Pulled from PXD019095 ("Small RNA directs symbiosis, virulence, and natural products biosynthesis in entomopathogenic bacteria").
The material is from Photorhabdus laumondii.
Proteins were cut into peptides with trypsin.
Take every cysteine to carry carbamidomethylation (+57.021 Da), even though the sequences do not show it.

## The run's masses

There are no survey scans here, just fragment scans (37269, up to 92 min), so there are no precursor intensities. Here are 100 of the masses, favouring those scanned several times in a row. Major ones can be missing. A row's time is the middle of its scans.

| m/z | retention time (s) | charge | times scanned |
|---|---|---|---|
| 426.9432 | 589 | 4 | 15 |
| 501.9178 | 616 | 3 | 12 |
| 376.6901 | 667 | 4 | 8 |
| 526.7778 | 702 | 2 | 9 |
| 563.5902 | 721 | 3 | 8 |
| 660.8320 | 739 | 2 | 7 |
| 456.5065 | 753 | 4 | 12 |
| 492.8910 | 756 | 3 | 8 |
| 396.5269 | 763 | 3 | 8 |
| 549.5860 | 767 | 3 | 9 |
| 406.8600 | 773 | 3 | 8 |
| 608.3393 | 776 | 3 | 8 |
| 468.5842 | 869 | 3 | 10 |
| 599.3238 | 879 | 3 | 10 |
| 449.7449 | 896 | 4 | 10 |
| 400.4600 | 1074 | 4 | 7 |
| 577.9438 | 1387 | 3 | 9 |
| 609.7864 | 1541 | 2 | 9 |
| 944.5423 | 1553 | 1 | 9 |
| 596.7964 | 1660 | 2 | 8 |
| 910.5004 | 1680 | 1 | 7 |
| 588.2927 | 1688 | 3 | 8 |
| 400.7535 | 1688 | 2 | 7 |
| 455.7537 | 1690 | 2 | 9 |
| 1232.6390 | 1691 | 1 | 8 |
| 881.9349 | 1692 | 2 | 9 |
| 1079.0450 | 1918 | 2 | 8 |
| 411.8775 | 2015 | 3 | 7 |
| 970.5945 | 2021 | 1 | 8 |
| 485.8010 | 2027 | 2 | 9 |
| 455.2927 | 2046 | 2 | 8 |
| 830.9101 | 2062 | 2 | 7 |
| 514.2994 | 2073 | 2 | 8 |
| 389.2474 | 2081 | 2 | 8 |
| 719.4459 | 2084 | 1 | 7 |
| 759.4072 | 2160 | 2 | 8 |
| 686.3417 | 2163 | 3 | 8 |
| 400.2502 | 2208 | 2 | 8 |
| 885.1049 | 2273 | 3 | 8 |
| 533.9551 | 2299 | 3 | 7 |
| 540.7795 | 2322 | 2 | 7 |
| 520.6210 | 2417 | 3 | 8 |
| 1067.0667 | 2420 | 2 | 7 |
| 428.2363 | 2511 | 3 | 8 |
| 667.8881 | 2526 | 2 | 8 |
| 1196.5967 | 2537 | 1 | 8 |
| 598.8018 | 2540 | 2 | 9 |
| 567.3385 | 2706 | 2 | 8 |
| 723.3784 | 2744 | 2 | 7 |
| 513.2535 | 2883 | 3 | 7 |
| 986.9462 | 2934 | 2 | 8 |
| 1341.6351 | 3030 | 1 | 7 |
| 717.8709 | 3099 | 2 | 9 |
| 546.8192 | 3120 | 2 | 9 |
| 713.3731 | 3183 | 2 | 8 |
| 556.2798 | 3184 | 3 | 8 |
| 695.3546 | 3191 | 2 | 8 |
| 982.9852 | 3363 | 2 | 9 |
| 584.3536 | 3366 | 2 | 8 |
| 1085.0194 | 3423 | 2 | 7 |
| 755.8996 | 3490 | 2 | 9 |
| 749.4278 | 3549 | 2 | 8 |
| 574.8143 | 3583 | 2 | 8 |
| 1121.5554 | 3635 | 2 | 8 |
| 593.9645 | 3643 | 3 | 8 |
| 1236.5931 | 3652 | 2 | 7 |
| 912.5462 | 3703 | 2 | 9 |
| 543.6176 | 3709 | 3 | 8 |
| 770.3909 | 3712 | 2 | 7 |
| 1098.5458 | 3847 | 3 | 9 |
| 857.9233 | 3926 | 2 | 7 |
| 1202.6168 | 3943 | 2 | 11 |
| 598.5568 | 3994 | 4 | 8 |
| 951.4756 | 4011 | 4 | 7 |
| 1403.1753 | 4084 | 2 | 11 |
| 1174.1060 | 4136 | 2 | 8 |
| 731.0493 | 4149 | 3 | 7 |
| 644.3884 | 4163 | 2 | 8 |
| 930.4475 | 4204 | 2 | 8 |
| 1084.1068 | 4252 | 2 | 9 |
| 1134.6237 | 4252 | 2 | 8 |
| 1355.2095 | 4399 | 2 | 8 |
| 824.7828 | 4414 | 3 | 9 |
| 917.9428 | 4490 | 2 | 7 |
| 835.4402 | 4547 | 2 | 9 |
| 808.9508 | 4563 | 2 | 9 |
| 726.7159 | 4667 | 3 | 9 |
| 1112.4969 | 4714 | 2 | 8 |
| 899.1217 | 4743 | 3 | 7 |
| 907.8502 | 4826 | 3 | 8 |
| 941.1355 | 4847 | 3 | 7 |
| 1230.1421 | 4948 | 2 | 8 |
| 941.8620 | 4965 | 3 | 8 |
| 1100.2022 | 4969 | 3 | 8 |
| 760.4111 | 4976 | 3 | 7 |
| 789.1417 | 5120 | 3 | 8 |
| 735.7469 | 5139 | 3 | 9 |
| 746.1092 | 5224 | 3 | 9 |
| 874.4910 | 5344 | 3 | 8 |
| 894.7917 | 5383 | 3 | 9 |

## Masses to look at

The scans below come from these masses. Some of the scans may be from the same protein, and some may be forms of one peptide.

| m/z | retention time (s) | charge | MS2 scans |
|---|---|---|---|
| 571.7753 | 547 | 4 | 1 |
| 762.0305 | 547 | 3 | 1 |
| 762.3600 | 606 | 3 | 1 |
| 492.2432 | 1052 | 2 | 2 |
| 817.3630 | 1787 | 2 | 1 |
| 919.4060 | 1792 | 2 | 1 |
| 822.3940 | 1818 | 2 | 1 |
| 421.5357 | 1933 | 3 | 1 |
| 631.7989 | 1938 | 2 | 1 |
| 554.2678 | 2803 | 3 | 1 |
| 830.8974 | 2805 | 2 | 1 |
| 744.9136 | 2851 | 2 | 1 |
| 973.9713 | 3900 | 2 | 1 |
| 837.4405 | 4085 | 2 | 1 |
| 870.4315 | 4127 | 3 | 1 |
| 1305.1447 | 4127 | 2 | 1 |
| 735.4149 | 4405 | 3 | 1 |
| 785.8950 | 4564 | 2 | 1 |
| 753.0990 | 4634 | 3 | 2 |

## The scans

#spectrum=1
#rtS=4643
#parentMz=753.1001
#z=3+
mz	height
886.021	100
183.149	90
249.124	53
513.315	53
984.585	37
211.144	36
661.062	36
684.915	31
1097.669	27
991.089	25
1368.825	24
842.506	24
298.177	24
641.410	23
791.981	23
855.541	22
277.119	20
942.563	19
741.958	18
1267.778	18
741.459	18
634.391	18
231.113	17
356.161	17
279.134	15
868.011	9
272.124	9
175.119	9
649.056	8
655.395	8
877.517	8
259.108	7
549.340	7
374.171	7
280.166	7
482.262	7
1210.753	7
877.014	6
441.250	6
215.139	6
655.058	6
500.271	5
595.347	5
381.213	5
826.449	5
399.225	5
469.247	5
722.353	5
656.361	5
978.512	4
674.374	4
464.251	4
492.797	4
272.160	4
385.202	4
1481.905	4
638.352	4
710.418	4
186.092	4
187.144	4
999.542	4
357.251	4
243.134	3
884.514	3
Explained peaks:
175.119 → y1
183.149 → internal PI-CO
187.144 → internal TI-CO
211.144 → internal PI
215.139 → internal TI
243.134 → internal IE
249.124 → a2
259.108 → b2-H2O
272.160 → internal ITG
277.119 → b2
280.166 → internal PIS-H2O
298.177 → internal PIS
356.161 → b3-H2O
374.171 → b3
399.225 → internal PIST
469.247 → b4-H2O
492.797 → y9++
500.271 → internal PISTT
513.315 → y5
549.340 → y10++
634.391 → y12++
641.410 → y6
661.062 → y19+++
684.915 → y13++
741.459 → y14++
741.958 → y14++ isotope
791.981 → y15++
842.506 → y16++
855.541 → y8
877.014 → y17-H2O++
877.517 → y17-H2O++ isotope
886.021 → y17++
942.563 → y18++
984.585 → y9
991.089 → y19++
1097.669 → y10
1210.753 → y11
1267.778 → y12
1368.825 → y13
1481.905 → y14
Ranking:
#1 EFPISTTITGLIETIKPGAIR (prob. 0.99)
From: Cupin domain-containing protein (GPY51_04080, A0A6L9JJI3)

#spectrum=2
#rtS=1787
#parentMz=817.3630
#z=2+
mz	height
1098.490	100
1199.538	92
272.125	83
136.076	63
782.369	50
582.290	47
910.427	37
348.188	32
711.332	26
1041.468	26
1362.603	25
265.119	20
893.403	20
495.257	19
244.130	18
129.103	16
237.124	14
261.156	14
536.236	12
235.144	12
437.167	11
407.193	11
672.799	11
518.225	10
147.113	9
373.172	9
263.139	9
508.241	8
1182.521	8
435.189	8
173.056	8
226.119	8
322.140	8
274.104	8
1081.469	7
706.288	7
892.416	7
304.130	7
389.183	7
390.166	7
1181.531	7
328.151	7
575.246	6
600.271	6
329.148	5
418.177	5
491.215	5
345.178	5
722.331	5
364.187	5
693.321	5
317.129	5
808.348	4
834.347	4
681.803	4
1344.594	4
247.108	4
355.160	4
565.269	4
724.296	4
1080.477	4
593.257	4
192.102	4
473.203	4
Explained peaks:
129.103 → y1-H2O
136.076 → imm(Y)
147.113 → y1
173.056 → b2
235.144 → internal VY-CO
237.124 → internal YT-CO
244.130 → a3
247.108 → internal YT-H2O
261.156 → y2
263.139 → internal VY
265.119 → internal YT
272.125 → b3
304.130 → internal YTG-H2O
317.129 → internal GMQ
322.140 → internal YTG
329.148 → internal QAE
348.188 → y3
364.187 → internal VYT
407.193 → a4
418.177 → internal TGMQ
435.189 → b4
495.257 → y4
508.241 → a5
518.225 → b5-H2O
536.236 → b5
565.269 → a6
575.246 → b6-H2O
582.290 → y5
593.257 → b6
600.271 → y11++
672.799 → y12-H2O++
681.803 → y12++
693.321 → y6-H2O
706.288 → b7-H2O
711.332 → y6
722.331 → y13-H2O++
724.296 → b7
782.369 → y7
834.347 → b8-H2O
892.416 → y8-H2O
893.403 → y8-NH3
910.427 → y8
1041.468 → y9
1080.477 → y10-H2O
1081.469 → y10-NH3
1098.490 → y10
1181.531 → y11-H2O
1182.521 → y11-NH3
1199.538 → y11
1344.594 → y12-H2O
1362.603 → y12
Ranking:
#1 GDVYTGMQAESFSNK (prob. 0.99)
From: UPF0246 protein plu0566 (plu0566, Q7N8Z3)

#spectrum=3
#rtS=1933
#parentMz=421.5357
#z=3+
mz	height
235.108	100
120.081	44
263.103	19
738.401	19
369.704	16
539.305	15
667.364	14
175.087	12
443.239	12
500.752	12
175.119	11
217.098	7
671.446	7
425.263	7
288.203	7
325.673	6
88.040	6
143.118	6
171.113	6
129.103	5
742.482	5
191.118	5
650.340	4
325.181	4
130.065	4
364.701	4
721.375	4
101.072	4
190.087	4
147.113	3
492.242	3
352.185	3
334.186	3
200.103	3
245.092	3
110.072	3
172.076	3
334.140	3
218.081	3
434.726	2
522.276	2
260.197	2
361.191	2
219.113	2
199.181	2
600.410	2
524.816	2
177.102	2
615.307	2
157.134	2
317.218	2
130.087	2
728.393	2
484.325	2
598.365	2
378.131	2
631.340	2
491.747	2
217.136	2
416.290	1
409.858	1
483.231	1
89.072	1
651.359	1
Explained peaks:
88.040 → a1
101.072 → imm(Q)
110.072 → imm(H)
120.081 → imm(F)
175.119 → y1
191.118 → internal FA-CO
200.103 → internal AQ
219.113 → internal FA
235.108 → a2
245.092 → b2-H2O
263.103 → b2
288.203 → y2
325.673 → y5-NH3++
334.140 → internal DFA
334.186 → y5++
361.191 → y6-NH3++
369.704 → y6++
378.131 → b3
425.263 → y3
434.726 → y7-NH3++
443.239 → y7++
491.747 → y8-H2O++
492.242 → y8-NH3++
500.752 → y8++
522.276 → y4-NH3
539.305 → y4
650.340 → y5-NH3
667.364 → y5
721.375 → y6-NH3
738.401 → y6
Ranking:
#1 DFDFAQNHLR (prob. 0.99)
From: UPF0246 protein plu0566 (plu0566, Q7N8Z3)
Another precursor seems to contribute: VAAAIVGLK (2+), giving y1 147.113, b2 171.113, y2 260.197, y3 317.218, y4 416.290, y6 600.410, y7 671.446, y8 742.482

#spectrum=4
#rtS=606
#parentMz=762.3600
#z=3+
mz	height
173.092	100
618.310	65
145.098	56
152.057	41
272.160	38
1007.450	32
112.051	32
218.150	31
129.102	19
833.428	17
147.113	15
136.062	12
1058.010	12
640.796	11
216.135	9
Explained peaks:
129.102 → y1-H2O
145.098 → a2
147.113 → y1
173.092 → b2
216.135 → internal SK
218.150 → y2
272.160 → b3
618.310 → y6
640.796 → b13++
833.428 → y8
1007.450 → y20++
Ranking:
#1 TAVADEQHNTAAAGN[Deamidated]SKPSTDAK (prob. 0.70)
#2 TAVADEQHN[Deamidated]TAAAGNSKPSTDAK (prob. 0.15)
From: Cupin domain-containing protein (GPY51_04080, A0A6L9JJI3)

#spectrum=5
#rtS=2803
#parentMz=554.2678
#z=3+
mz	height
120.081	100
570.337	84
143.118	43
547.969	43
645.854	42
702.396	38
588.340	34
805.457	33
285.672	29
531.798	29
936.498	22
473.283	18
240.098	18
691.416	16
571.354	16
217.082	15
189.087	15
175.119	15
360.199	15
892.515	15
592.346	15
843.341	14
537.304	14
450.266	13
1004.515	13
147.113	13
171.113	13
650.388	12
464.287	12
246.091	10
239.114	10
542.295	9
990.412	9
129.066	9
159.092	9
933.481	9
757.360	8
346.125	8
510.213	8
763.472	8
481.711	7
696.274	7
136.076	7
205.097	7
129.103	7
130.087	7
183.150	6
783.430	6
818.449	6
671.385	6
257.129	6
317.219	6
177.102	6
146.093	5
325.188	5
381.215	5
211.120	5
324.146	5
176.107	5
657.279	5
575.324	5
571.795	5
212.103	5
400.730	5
Explained peaks:
120.081 → imm(F)
159.092 → imm(W)
175.119 → y1
177.102 → a2
205.097 → b2
285.672 → y5++
325.188 → internal PLN
360.199 → y3
473.283 → y4
510.213 → internal GEWH
570.337 → y5
657.279 → b5
671.385 → y6
757.360 → y13++
818.449 → y7
843.341 → b7
933.481 → y8
990.412 → b8
1004.515 → y9
Ranking:
#1 FGEWHADFTPLNAR (prob. 0.99)
From: UPF0246 protein plu0566 (plu0566, Q7N8Z3)

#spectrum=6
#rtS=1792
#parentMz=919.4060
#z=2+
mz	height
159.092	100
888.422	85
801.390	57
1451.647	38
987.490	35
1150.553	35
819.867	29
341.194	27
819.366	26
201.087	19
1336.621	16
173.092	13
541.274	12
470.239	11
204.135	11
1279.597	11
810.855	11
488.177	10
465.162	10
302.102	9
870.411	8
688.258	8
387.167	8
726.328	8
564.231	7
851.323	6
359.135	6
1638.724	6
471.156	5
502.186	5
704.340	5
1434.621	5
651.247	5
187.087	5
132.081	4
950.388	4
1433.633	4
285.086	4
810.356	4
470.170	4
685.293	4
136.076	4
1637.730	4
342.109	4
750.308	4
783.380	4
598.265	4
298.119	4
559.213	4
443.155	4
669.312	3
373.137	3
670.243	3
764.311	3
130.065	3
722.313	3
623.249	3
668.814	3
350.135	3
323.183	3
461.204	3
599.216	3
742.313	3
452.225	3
Explained peaks:
136.076 → imm(Y)
159.092 → imm(W)
173.092 → a2
201.087 → b2
204.135 → y2
302.102 → internal N[Deamidated]GE
323.183 → y3-H2O
341.194 → y3
350.135 → internal GEY
359.135 → internal WN[Deamidated]G
387.167 → b3
452.225 → y4-H2O
461.204 → internal PYAE
465.162 → internal N[Deamidated]GEY
470.239 → y4
488.177 → internal EWN[Deamidated]G
541.274 → y5
559.213 → b5
598.265 → internal PYAEH
668.814 → y12++
669.312 → y12++ isotope
670.243 → b6-H2O
688.258 → b6
704.340 → y6
726.328 → y13++
783.380 → y7-H2O
801.390 → y7
810.356 → y14-H2O++
810.855 → y14-NH3++
819.366 → y14++
819.867 → y14++ isotope
851.323 → b7
870.411 → y8-H2O
888.422 → y8
950.388 → b8
987.490 → y9
1150.553 → y10
1279.597 → y11
1336.621 → y12
1433.633 → y13-H2O
1434.621 → y13-NH3
1451.647 → y13
1637.730 → y14
1638.724 → y14 isotope
Ranking:
#1 AEWN[Deamidated]GEYVSPYAEHGK (prob. 0.99)
From: Met repressor (metJ, Q7MYC7)

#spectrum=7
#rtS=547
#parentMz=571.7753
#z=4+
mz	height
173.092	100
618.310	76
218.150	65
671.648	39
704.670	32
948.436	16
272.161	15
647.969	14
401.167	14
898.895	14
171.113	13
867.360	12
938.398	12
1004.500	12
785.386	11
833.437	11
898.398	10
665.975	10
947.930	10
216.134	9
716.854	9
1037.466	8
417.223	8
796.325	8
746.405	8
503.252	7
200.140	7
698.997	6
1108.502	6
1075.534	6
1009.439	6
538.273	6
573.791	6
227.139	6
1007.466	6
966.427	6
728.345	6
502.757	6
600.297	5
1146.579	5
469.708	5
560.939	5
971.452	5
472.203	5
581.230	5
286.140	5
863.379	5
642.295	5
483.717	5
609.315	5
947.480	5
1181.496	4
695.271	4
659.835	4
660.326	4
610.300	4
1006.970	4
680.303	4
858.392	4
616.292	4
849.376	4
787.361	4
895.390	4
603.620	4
Explained peaks:
171.113 → internal AV
173.092 → b2
200.140 → y2-H2O
216.134 → internal SK
218.150 → y2
272.161 → b3
286.140 → internal VAD
401.167 → internal PSTD
417.223 → y8++
472.203 → internal PSTDA
483.717 → b9++
502.757 → y10++
503.252 → y10++ isotope
538.273 → y11++
573.791 → y12++
600.297 → y6-H2O
609.315 → y13++
618.310 → y6
647.969 → y19+++
659.835 → y14++
660.326 → y14++ isotope
671.648 → y20+++
704.670 → y21+++
716.854 → y15++
728.345 → y22+++
746.405 → y7
785.386 → y16++
833.437 → y8
947.480 → y9
966.427 → b9
971.452 → y19++
1004.500 → y10
1006.970 → y20++
1007.466 → y20++ isotope
1075.534 → y11
1146.579 → y12
Ranking:
#1 TAVADEQHNTAAAGNSKPSTDAK (prob. 0.99)
From: Cupin domain-containing protein (GPY51_04080, A0A6L9JJI3)

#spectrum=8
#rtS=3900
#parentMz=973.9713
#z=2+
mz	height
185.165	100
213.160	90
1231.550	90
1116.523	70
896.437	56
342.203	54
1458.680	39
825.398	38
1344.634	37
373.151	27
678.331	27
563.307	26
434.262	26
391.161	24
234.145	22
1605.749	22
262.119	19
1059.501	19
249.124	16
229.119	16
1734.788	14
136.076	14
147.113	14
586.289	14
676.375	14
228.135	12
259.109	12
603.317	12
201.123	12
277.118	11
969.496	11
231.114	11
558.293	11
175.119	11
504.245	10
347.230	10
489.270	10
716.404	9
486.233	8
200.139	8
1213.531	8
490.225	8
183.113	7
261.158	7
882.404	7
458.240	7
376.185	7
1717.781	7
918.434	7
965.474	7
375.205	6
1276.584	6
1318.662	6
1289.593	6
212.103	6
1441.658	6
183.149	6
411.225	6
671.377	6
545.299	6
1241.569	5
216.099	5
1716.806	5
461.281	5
Explained peaks:
136.076 → imm(Y)
147.113 → y1
183.113 → internal SL-H2O
185.165 → a2
200.139 → internal NL-CO
201.123 → internal SL
213.160 → b2
228.135 → internal NL
229.119 → internal VE
234.145 → y2
249.124 → internal EF-CO
259.109 → internal EF-H2O
262.119 → internal FN
277.118 → internal EF
342.203 → b3
347.230 → y3
373.151 → internal EFN-H2O
375.205 → internal FNL
376.185 → internal VEF
391.161 → internal EFN
434.262 → y4
461.281 → a4
489.270 → b4
490.225 → internal VEFN
504.245 → internal EFNL
545.299 → y5-H2O
563.307 → y5
586.289 → b5-NH3
603.317 → b5
678.331 → y6
716.404 → b6
825.398 → y7
896.437 → y8
1059.501 → y9
1116.523 → y10
1213.531 → y11-H2O
1231.550 → y11
1344.634 → y12
1441.658 → y13-NH3
1458.680 → y13
1605.749 → y14
1734.788 → y15
Ranking:
#1 LVEFNLDGYAFDESLSK (prob. 0.99)
From: UPF0246 protein plu0566 (plu0566, Q7N8Z3)

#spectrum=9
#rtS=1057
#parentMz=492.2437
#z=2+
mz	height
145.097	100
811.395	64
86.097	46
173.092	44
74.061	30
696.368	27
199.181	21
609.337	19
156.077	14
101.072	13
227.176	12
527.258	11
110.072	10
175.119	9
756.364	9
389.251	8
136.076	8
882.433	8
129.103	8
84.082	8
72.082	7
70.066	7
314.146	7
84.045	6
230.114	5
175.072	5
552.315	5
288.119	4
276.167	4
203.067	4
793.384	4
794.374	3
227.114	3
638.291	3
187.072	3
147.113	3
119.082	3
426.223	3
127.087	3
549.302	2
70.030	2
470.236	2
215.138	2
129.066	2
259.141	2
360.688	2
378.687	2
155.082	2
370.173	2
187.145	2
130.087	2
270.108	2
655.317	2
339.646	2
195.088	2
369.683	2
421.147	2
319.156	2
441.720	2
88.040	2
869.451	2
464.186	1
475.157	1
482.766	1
Explained peaks:
84.045 → imm(E-H2O)
84.082 → imm(K-NH3)
101.072 → imm(Q)
110.072 → imm(H)
129.103 → y1-H2O
130.087 → y1-NH3
147.113 → y1
319.156 → y5-H2O++
426.223 → y7-NH3++
638.291 → y5-NH3
655.317 → y5
793.384 → y6-H2O
794.374 → y6-NH3
811.395 → y6
Ranking:
#1 NGRNHQEK isolated at M+1 (prob. 0.30)
#2 M[Oxidation]ASTSTTIR (prob. 0.15)
Another sequence also explains some of the peaks.

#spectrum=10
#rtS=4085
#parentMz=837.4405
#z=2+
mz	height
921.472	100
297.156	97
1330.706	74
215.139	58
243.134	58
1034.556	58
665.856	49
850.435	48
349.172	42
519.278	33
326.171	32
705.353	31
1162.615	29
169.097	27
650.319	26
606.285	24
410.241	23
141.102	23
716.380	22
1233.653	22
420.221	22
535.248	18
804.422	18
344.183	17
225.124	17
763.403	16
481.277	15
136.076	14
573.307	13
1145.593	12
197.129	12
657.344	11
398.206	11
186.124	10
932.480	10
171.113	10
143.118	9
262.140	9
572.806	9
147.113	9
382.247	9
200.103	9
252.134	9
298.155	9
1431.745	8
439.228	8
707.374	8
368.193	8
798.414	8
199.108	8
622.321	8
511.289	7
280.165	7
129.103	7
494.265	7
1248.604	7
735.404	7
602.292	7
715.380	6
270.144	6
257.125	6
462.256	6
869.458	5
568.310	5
Explained peaks:
129.103 → y1-H2O
141.102 → internal PA-CO
143.118 → internal GI-CO
147.113 → y1
169.097 → internal PA
171.113 → internal GI
199.108 → internal TP
200.103 → internal AQ
215.139 → a2
225.124 → b2-H2O
243.134 → b2
252.134 → internal TPA-H2O
262.140 → y2
270.144 → internal TPA
297.156 → internal PAQ
298.155 → internal PAQ isotope
326.171 → b3-H2O
344.183 → b3
349.172 → y3
398.206 → internal TPAQ
410.241 → internal PAQI
462.256 → y4
481.277 → internal PAQIA
494.265 → b5-H2O
519.278 → y5
568.310 → internal PAQIAS
572.806 → y11-H2O++
573.307 → y11-H2O++ isotope
622.321 → b6-H2O
650.319 → y6
657.344 → y13-NH3++
665.856 → y13++
707.374 → y14-H2O++
716.380 → y14++
735.404 → b7-H2O
763.403 → y7
850.435 → y8
921.472 → y9
1034.556 → y10
1145.593 → y11-NH3
1162.615 → y11
1233.653 → y12
1330.706 → y13
1431.745 → y14
Ranking:
#1 ELTPAQIASLMGISDK (prob. 0.99)
From: UPF0246 protein plu0566 (plu0566, Q7N8Z3)

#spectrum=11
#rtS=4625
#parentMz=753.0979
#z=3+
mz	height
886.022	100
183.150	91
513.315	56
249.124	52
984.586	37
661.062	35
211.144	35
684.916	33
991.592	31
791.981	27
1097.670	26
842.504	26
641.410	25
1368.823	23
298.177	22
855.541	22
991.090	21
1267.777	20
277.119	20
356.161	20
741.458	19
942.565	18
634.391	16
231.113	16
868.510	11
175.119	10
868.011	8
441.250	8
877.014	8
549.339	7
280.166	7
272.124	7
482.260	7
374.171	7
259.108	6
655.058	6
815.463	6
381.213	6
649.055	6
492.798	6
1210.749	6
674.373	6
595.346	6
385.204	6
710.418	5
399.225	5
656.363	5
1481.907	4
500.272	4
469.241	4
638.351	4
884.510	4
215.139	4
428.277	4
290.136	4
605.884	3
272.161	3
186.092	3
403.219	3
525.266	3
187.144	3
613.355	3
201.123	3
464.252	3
Same precursor as scan 1 and at about the same time. Shared peaks include scan 1's y14, y14++, y15++, y16++, y17++, y18++, y19++ and y19+++.
Explained peaks:
175.119 → y1
183.150 → internal PI-CO
187.144 → internal TI-CO
201.123 → internal IS
211.144 → internal PI
215.139 → internal TI
249.124 → a2
259.108 → b2-H2O
272.124 → internal STT-H2O
272.161 → internal ITG
277.119 → b2
280.166 → internal PIS-H2O
290.136 → internal STT
298.177 → internal PIS
356.161 → b3-H2O
374.171 → b3
399.225 → internal PIST
403.219 → internal ISTT
428.277 → y8++
469.241 → b4-H2O
492.798 → y9++
500.272 → internal PISTT
513.315 → y5
549.339 → y10++
605.884 → y11++
613.355 → internal PISTTI
634.391 → y12++
641.410 → y6
661.062 → y19+++
684.916 → y13++
741.458 → y14++
791.981 → y15++
842.504 → y16++
855.541 → y8
877.014 → y17-H2O++
886.022 → y17++
942.565 → y18++
984.586 → y9
991.090 → y19++
991.592 → y19++ isotope
1097.670 → y10
1210.749 → y11
1267.777 → y12
1368.823 → y13
1481.907 → y14
Ranking:
#1 EFPISTTITGLIETIKPGAIR (prob. 0.99)
From: Cupin domain-containing protein (GPY51_04080, A0A6L9JJI3)

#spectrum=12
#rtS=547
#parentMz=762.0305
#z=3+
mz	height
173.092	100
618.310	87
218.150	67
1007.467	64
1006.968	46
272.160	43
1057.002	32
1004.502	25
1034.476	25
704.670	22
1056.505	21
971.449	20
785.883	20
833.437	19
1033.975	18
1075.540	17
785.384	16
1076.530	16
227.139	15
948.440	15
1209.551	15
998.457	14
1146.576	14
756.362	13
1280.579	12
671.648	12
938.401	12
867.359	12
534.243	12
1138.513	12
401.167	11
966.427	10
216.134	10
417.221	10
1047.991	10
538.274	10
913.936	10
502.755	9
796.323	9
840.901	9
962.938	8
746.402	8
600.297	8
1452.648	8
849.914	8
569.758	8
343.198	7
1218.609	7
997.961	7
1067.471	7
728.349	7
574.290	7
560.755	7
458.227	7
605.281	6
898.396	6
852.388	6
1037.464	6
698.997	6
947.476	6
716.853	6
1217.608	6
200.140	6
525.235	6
Same neutral mass as scan 7, in a different charge state and at about the same time. The peaks in common include scan 7's y12, y15++, y16++, y19++, y20++, y20+++, y21+++ and y22+++.
Explained peaks:
173.092 → b2
200.140 → y2-H2O
216.134 → internal SK
218.150 → y2
272.160 → b3
343.198 → b4
401.167 → internal PSTD
417.221 → y8++
458.227 → b5
502.755 → y10++
525.235 → b10-H2O++
534.243 → b10++
538.274 → y11++
560.755 → b11-H2O++
569.758 → b11++
600.297 → y6-H2O
605.281 → b12++
618.310 → y6
671.648 → y20+++
704.670 → y21+++
716.853 → y15++
728.349 → y22+++
746.402 → y7
756.362 → p-NH3+++
785.384 → y16++
785.883 → y16++ isotope
833.437 → y8
840.901 → y17-NH3++
852.388 → b8
913.936 → y18++
947.476 → y9
962.938 → y19-NH3++
966.427 → b9
971.449 → y19++
997.961 → y20-H2O++
998.457 → y20-NH3++
1004.502 → y10
1006.968 → y20++
1007.467 → y20++ isotope
1033.975 → b21++
1034.476 → b21++ isotope
1047.991 → y21-NH3++
1056.505 → y21++
1057.002 → y21++ isotope
1067.471 → b10
1075.540 → y11
1076.530 → y11 isotope
1138.513 → b11
1146.576 → y12
1209.551 → b12
1217.608 → y13
1218.609 → y13 isotope
1280.579 → b13
Ranking:
#1 TAVADEQHNTAAAGNSKPSTDAK (prob. 0.99)
From: Cupin domain-containing protein (GPY51_04080, A0A6L9JJI3)

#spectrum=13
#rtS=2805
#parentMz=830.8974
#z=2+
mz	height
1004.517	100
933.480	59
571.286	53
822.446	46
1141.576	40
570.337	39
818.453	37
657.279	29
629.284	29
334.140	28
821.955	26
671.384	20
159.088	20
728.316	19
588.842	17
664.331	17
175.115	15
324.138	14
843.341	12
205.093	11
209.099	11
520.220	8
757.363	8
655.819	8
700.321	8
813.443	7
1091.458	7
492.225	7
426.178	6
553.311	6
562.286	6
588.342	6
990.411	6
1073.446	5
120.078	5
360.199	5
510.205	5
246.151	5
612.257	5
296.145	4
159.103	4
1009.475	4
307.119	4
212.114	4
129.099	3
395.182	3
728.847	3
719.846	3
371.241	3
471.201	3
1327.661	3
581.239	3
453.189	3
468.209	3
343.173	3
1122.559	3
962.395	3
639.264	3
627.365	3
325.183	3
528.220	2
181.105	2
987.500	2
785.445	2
The same neutral mass as scan 5, at another charge and at about the same time. Recurring here: scan 5's b8, y3, y5, y6, y7, y8, y9 and y13++.
Explained peaks:
181.105 → internal HA-CO
209.099 → internal HA
325.183 → internal PLN
334.140 → b3
343.173 → y3-NH3
360.199 → y3
395.182 → internal WHA
453.189 → internal EWH
471.201 → internal HADF
492.225 → a4
510.205 → internal GEWH
520.220 → b4
553.311 → y5-NH3
562.286 → y10-H2O++
570.337 → y5
571.286 → y10++
629.284 → a5
639.264 → b5-H2O
655.819 → y11-NH3++
657.279 → b5
664.331 → y11++
671.384 → y6
700.321 → a6
719.846 → y12-H2O++
728.316 → b6
728.847 → y12++
757.363 → y13++
818.453 → y7
843.341 → b7
933.480 → y8
990.411 → b8
1004.517 → y9
1073.446 → b9-H2O
1091.458 → b9
1141.576 → y10
1327.661 → y11
Ranking:
#1 FGEWHADFTPLNAR (prob. 0.99)
From: UPF0246 protein plu0566 (plu0566, Q7N8Z3)

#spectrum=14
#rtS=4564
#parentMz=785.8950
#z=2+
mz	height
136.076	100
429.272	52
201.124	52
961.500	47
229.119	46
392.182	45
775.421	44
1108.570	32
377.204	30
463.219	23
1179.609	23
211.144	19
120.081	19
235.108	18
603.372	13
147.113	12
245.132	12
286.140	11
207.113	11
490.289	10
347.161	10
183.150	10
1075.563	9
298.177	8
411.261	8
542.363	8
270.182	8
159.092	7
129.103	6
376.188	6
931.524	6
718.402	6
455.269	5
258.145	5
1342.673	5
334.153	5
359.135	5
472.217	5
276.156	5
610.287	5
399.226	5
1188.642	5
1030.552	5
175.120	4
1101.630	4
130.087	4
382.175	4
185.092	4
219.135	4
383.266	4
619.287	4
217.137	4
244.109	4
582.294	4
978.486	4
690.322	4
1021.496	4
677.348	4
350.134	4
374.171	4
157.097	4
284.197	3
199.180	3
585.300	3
Explained peaks:
120.081 → imm(F)
129.103 → y1-H2O
130.087 → y1-NH3
136.076 → imm(Y)
147.113 → y1
159.092 → imm(W)
201.124 → a2
207.113 → internal YA-CO
229.119 → b2
235.108 → internal YA
244.109 → internal WG
258.145 → y2-H2O
276.156 → y2
286.140 → internal GDL
334.153 → internal FW
359.135 → internal WGD
374.171 → b3-H2O
377.204 → y3
382.175 → internal YAF
392.182 → b3
399.226 → internal GDLI
463.219 → b4
472.217 → internal WGDL
490.289 → y4
582.294 → a5
603.372 → y5
610.287 → b5
718.402 → y6
775.421 → y7
961.500 → y8
1108.570 → y9
1179.609 → y10
1342.673 → y11
Ranking:
#1 DLYAFWGDLITEK (prob. 0.99)
From: UPF0246 protein plu0566 (plu0566, Q7N8Z3)

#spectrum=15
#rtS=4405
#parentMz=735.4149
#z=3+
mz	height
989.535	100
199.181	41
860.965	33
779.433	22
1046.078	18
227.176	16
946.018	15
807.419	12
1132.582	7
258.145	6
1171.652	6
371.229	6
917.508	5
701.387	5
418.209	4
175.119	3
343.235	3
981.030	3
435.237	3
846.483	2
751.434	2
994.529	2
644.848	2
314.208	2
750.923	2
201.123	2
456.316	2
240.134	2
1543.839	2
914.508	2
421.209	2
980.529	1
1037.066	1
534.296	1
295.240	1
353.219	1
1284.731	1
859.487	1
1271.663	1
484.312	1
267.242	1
Explained peaks:
175.119 → y1
199.181 → a2
201.123 → internal LS
227.176 → b2
240.134 → internal LSG-H2O
258.145 → internal LSG
314.208 → b3
343.235 → a4
353.219 → b4-H2O
371.229 → b4
418.209 → y3-NH3
421.209 → internal SGLY
435.237 → y3
456.316 → a5
484.312 → b5
644.848 → y10++
701.387 → y11++
750.923 → y12++
751.434 → y12++ isotope
779.433 → y13++
807.419 → y6
860.965 → y14++
917.508 → y15++
946.018 → y16++
980.529 → y17-H2O++
981.030 → y17-H2O++ isotope
989.535 → y17++
1037.066 → y18-H2O++
1046.078 → y18++
1132.582 → y9
1271.663 → y10-NH3
Ranking:
#1 ILSGLYGVLRPLDLMQPYR (prob. 0.99)
From: UPF0246 protein plu0566 (plu0566, Q7N8Z3)

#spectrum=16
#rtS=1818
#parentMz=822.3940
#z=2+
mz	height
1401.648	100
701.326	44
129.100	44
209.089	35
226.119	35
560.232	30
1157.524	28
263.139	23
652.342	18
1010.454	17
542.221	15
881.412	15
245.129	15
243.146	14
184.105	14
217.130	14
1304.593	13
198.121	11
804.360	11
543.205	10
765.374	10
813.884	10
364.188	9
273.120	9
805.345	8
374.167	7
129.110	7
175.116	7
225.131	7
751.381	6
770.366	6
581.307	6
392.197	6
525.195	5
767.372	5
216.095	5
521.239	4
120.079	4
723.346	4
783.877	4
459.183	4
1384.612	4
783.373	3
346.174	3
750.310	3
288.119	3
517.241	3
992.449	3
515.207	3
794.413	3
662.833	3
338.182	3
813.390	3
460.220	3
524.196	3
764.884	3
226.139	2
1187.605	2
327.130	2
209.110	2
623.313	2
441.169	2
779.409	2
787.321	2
Explained peaks:
120.079 → imm(F)
129.110 → imm(R)
216.095 → internal AGS
217.130 → internal PF-CO
226.119 → b2-NH3
243.146 → b2
245.129 → internal PF
263.139 → internal VY
338.182 → y2
392.197 → internal PFF
521.239 → internal PFFE
581.307 → y5
652.342 → y6
701.326 → y12++
750.310 → internal PFFEND
765.374 → y13++
767.372 → y7
813.390 → p-H2O++
813.884 → p-NH3++
881.412 → y8
992.449 → b8
1010.454 → y9
1157.524 → y10
1304.593 → y11
1384.612 → y12-NH3
1401.648 → y12
Ranking:
#1 NKPFFENDAGSVYR (prob. 0.99)
From: Cupin domain-containing protein (GPY51_04080, A0A6L9JJI3)

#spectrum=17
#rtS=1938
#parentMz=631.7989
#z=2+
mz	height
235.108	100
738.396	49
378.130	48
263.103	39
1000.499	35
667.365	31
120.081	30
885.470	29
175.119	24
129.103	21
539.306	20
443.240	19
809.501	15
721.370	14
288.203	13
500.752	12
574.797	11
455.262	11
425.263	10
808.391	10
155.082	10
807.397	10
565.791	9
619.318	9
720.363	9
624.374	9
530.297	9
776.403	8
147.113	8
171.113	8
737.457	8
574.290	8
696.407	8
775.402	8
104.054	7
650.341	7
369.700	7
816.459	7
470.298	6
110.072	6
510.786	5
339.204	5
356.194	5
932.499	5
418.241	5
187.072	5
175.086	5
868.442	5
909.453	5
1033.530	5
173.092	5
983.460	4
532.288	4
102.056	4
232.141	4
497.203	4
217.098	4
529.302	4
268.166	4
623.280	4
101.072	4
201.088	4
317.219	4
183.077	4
Same neutral mass as scan 3, at another charge and at about the same time. The peaks in common include that scan's y2, y3, y4, y5, y6, y6++, y7++ and y8++.
Explained peaks:
101.072 → imm(Q)
110.072 → imm(H)
120.081 → imm(F)
175.119 → y1
235.108 → a2
263.103 → b2
288.203 → y2
369.700 → y6++
378.130 → b3
425.263 → y3
443.240 → y7++
500.752 → y8++
539.306 → y4
574.290 → y9++
574.797 → y9++ isotope
650.341 → y5-NH3
667.365 → y5
721.370 → y6-NH3
738.396 → y6
868.442 → y7-NH3
885.470 → y7
1000.499 → y8
Ranking:
#1 DFDFAQNHLR (prob. 0.99)
From: UPF0246 protein plu0566 (plu0566, Q7N8Z3)
Another precursor seems to contribute: KVEIPGLASSTSTSNSVGR (3+), giving y2 232.141, y4 418.241, b4 470.298, y5 532.288, y6 619.318, b6 624.374, y7 720.363, b7 737.457, y8 807.397

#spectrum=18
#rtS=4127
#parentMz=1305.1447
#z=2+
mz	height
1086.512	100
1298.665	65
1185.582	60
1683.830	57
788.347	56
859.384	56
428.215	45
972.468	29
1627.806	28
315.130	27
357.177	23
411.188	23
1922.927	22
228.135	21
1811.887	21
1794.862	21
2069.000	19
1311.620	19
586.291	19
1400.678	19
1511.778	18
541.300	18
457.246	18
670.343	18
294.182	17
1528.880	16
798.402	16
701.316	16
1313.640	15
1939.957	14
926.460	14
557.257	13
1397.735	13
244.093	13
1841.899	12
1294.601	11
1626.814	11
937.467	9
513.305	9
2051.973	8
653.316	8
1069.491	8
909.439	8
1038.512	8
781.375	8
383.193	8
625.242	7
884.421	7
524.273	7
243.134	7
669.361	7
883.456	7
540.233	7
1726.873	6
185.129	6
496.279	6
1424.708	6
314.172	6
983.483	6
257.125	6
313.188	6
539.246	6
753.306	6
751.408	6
Explained peaks:
185.129 → internal AL
228.135 → b2
243.134 → internal LE
244.093 → internal NE
257.125 → internal QQ
294.182 → y2
314.172 → internal EAL
315.130 → internal NEA
357.177 → b3
411.188 → b4-NH3
428.215 → b4
457.246 → y3
513.305 → a5
524.273 → b5-NH3
541.300 → b5
586.291 → y4
653.316 → b6-NH3
670.343 → b6
701.316 → y5
781.375 → b7-NH3
788.347 → y6
798.402 → b7
859.384 → y7
909.439 → b8-NH3
926.460 → b8
972.468 → y8
983.483 → b9
1069.491 → y9-NH3
1086.512 → y9
1185.582 → y10
1294.601 → b12-NH3
1298.665 → y11
1311.620 → b12
1397.735 → y12
1424.708 → b13
1511.778 → y13
1626.814 → y14
1683.830 → y15
1794.862 → y16-NH3
1811.887 → y16
1922.927 → y17-NH3
1939.957 → y17
2051.973 → y18-NH3
2069.000 → y18
Ranking:
#1 LNEALEQQGDNVLVNLASDEYFK (prob. 0.99)
From: UPF0246 protein plu0566 (plu0566, Q7N8Z3)

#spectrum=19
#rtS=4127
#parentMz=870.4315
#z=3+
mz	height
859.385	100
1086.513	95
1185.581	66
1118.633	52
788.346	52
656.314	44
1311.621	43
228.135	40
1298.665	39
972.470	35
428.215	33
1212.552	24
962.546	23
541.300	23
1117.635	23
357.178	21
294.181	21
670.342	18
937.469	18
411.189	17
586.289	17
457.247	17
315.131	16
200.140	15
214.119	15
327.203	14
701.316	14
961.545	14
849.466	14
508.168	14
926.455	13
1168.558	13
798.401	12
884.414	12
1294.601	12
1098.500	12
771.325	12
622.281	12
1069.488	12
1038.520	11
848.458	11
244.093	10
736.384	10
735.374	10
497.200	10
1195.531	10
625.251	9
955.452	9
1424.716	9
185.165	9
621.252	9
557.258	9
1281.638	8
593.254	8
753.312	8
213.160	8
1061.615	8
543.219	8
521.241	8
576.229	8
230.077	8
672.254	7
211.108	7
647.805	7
Same neutral mass as scan 18, in a different charge state and at about the same time. Shared peaks include that scan's y4, y5, y6, y7, y8, y9, y10 and y11.
Explained peaks:
185.165 → internal VL-CO
200.140 → a2
211.108 → b2-NH3
213.160 → internal VL
214.119 → internal NV
228.135 → b2
230.077 → internal DN
244.093 → internal NE
294.181 → y2
315.131 → internal NEA
327.203 → internal NVL
357.178 → b3
411.189 → b4-NH3
428.215 → b4
457.247 → y3
541.300 → b5
586.289 → y4
670.342 → b6
701.316 → y5
771.325 → y6-NH3
788.346 → y6
798.401 → b7
859.385 → y7
926.455 → b8
972.470 → y8
1069.488 → y9-NH3
1086.513 → y9
1098.500 → b10
1168.558 → y10-NH3
1185.581 → y10
1195.531 → b11-NH3
1212.552 → b11
1281.638 → y11-NH3
1294.601 → b12-NH3
1298.665 → y11
1311.621 → b12
1424.716 → b13
Ranking:
#1 LNEALEQQGDNVLVNLASDEYFK (prob. 0.99)
From: UPF0246 protein plu0566 (plu0566, Q7N8Z3)
Another precursor seems to contribute: YDDNIGVIILTGMGEK (2+), giving b4 508.168, y5 521.241, b5 621.252, y6 622.281, y7 735.374, y8 848.458, y9 961.545, y11 1117.635

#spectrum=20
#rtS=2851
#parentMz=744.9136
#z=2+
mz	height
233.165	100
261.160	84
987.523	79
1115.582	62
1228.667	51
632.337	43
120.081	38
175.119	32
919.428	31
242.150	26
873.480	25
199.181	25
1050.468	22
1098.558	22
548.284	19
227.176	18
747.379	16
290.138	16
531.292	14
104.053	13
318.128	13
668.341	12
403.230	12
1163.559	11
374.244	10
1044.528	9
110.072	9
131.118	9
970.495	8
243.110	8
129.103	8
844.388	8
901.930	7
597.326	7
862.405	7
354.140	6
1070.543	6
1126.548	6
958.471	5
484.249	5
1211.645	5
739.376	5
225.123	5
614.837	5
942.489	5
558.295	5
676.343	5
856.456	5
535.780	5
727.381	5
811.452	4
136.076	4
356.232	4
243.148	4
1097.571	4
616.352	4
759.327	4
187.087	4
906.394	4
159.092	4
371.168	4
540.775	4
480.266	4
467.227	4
Explained peaks:
120.081 → imm(F)
175.119 → y1
199.181 → internal II-CO
227.176 → internal II
233.165 → a2
242.150 → internal IQ
243.110 → internal QN
243.148 → b2-H2O
261.160 → b2
356.232 → b3-H2O
371.168 → internal QNQ
374.244 → b3
403.230 → y3
484.249 → internal IQNQ
531.292 → y4
558.295 → y9++
614.837 → y10++
616.352 → b5
632.337 → y5
727.381 → b6-NH3
856.456 → y7-NH3
873.480 → y7
970.495 → y8-NH3
987.523 → y8
1097.571 → y9-H2O
1098.558 → y9-NH3
1115.582 → y9
1211.645 → y10-NH3
1228.667 → y10
Ranking:
#1 FIIQNQLTQIDR (prob. 0.99)
From: UPF0246 protein plu0566 (plu0566, Q7N8Z3)

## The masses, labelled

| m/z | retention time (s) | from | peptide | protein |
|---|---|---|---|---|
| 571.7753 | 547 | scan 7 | TAVADEQHNTAAAGNSKPSTDAK | Cupin domain-containing protein (A0A6L9JJI3) |
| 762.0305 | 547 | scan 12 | TAVADEQHNTAAAGNSKPSTDAK | Cupin domain-containing protein (A0A6L9JJI3) |
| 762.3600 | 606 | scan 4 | TAVADEQHNTAAAGN[Deamidated]SKPSTDAK (uncertain) | Cupin domain-containing protein (A0A6L9JJI3) |
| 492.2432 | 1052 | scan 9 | NGRNHQEK isolated at M+1 (only a guess) | - |
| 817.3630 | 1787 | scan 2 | GDVYTGMQAESFSNK | plu0566 |
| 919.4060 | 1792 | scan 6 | AEWN[Deamidated]GEYVSPYAEHGK | metJ |
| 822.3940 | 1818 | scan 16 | NKPFFENDAGSVYR | Cupin domain-containing protein (A0A6L9JJI3) |
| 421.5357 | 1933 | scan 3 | DFDFAQNHLR | plu0566 |
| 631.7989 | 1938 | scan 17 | DFDFAQNHLR | plu0566 |
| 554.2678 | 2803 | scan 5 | FGEWHADFTPLNAR | plu0566 |
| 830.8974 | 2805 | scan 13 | FGEWHADFTPLNAR | plu0566 |
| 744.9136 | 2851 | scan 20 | FIIQNQLTQIDR | plu0566 |
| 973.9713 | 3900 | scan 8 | LVEFNLDGYAFDESLSK | plu0566 |
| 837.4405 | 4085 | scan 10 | ELTPAQIASLMGISDK | plu0566 |
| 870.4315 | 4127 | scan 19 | LNEALEQQGDNVLVNLASDEYFK | plu0566 |
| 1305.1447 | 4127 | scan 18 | LNEALEQQGDNVLVNLASDEYFK | plu0566 |
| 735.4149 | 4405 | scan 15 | ILSGLYGVLRPLDLMQPYR | plu0566 |
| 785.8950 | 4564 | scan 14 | DLYAFWGDLITEK | plu0566 |
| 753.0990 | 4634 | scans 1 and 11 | EFPISTTITGLIETIKPGAIR | Cupin domain-containing protein (A0A6L9JJI3) |

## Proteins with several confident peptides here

- Scans 1, 4, 7, 11, 12 and 16: 3 peptides of Cupin domain-containing protein (GPY51_04080, A0A6L9JJI3). These scans cover residues 26-48, 237-250 and 255-275 of its 388 residues.
- Scans 2, 3, 5, 8, 10, 13, 14, 15, 17, 18, 19 and 20: 9 peptides of UPF0246 protein plu0566 (plu0566, Q7N8Z3). These scans cover residues 40-55, 64-77, 85-128, 142-177 and 218-246 of its 258 residues.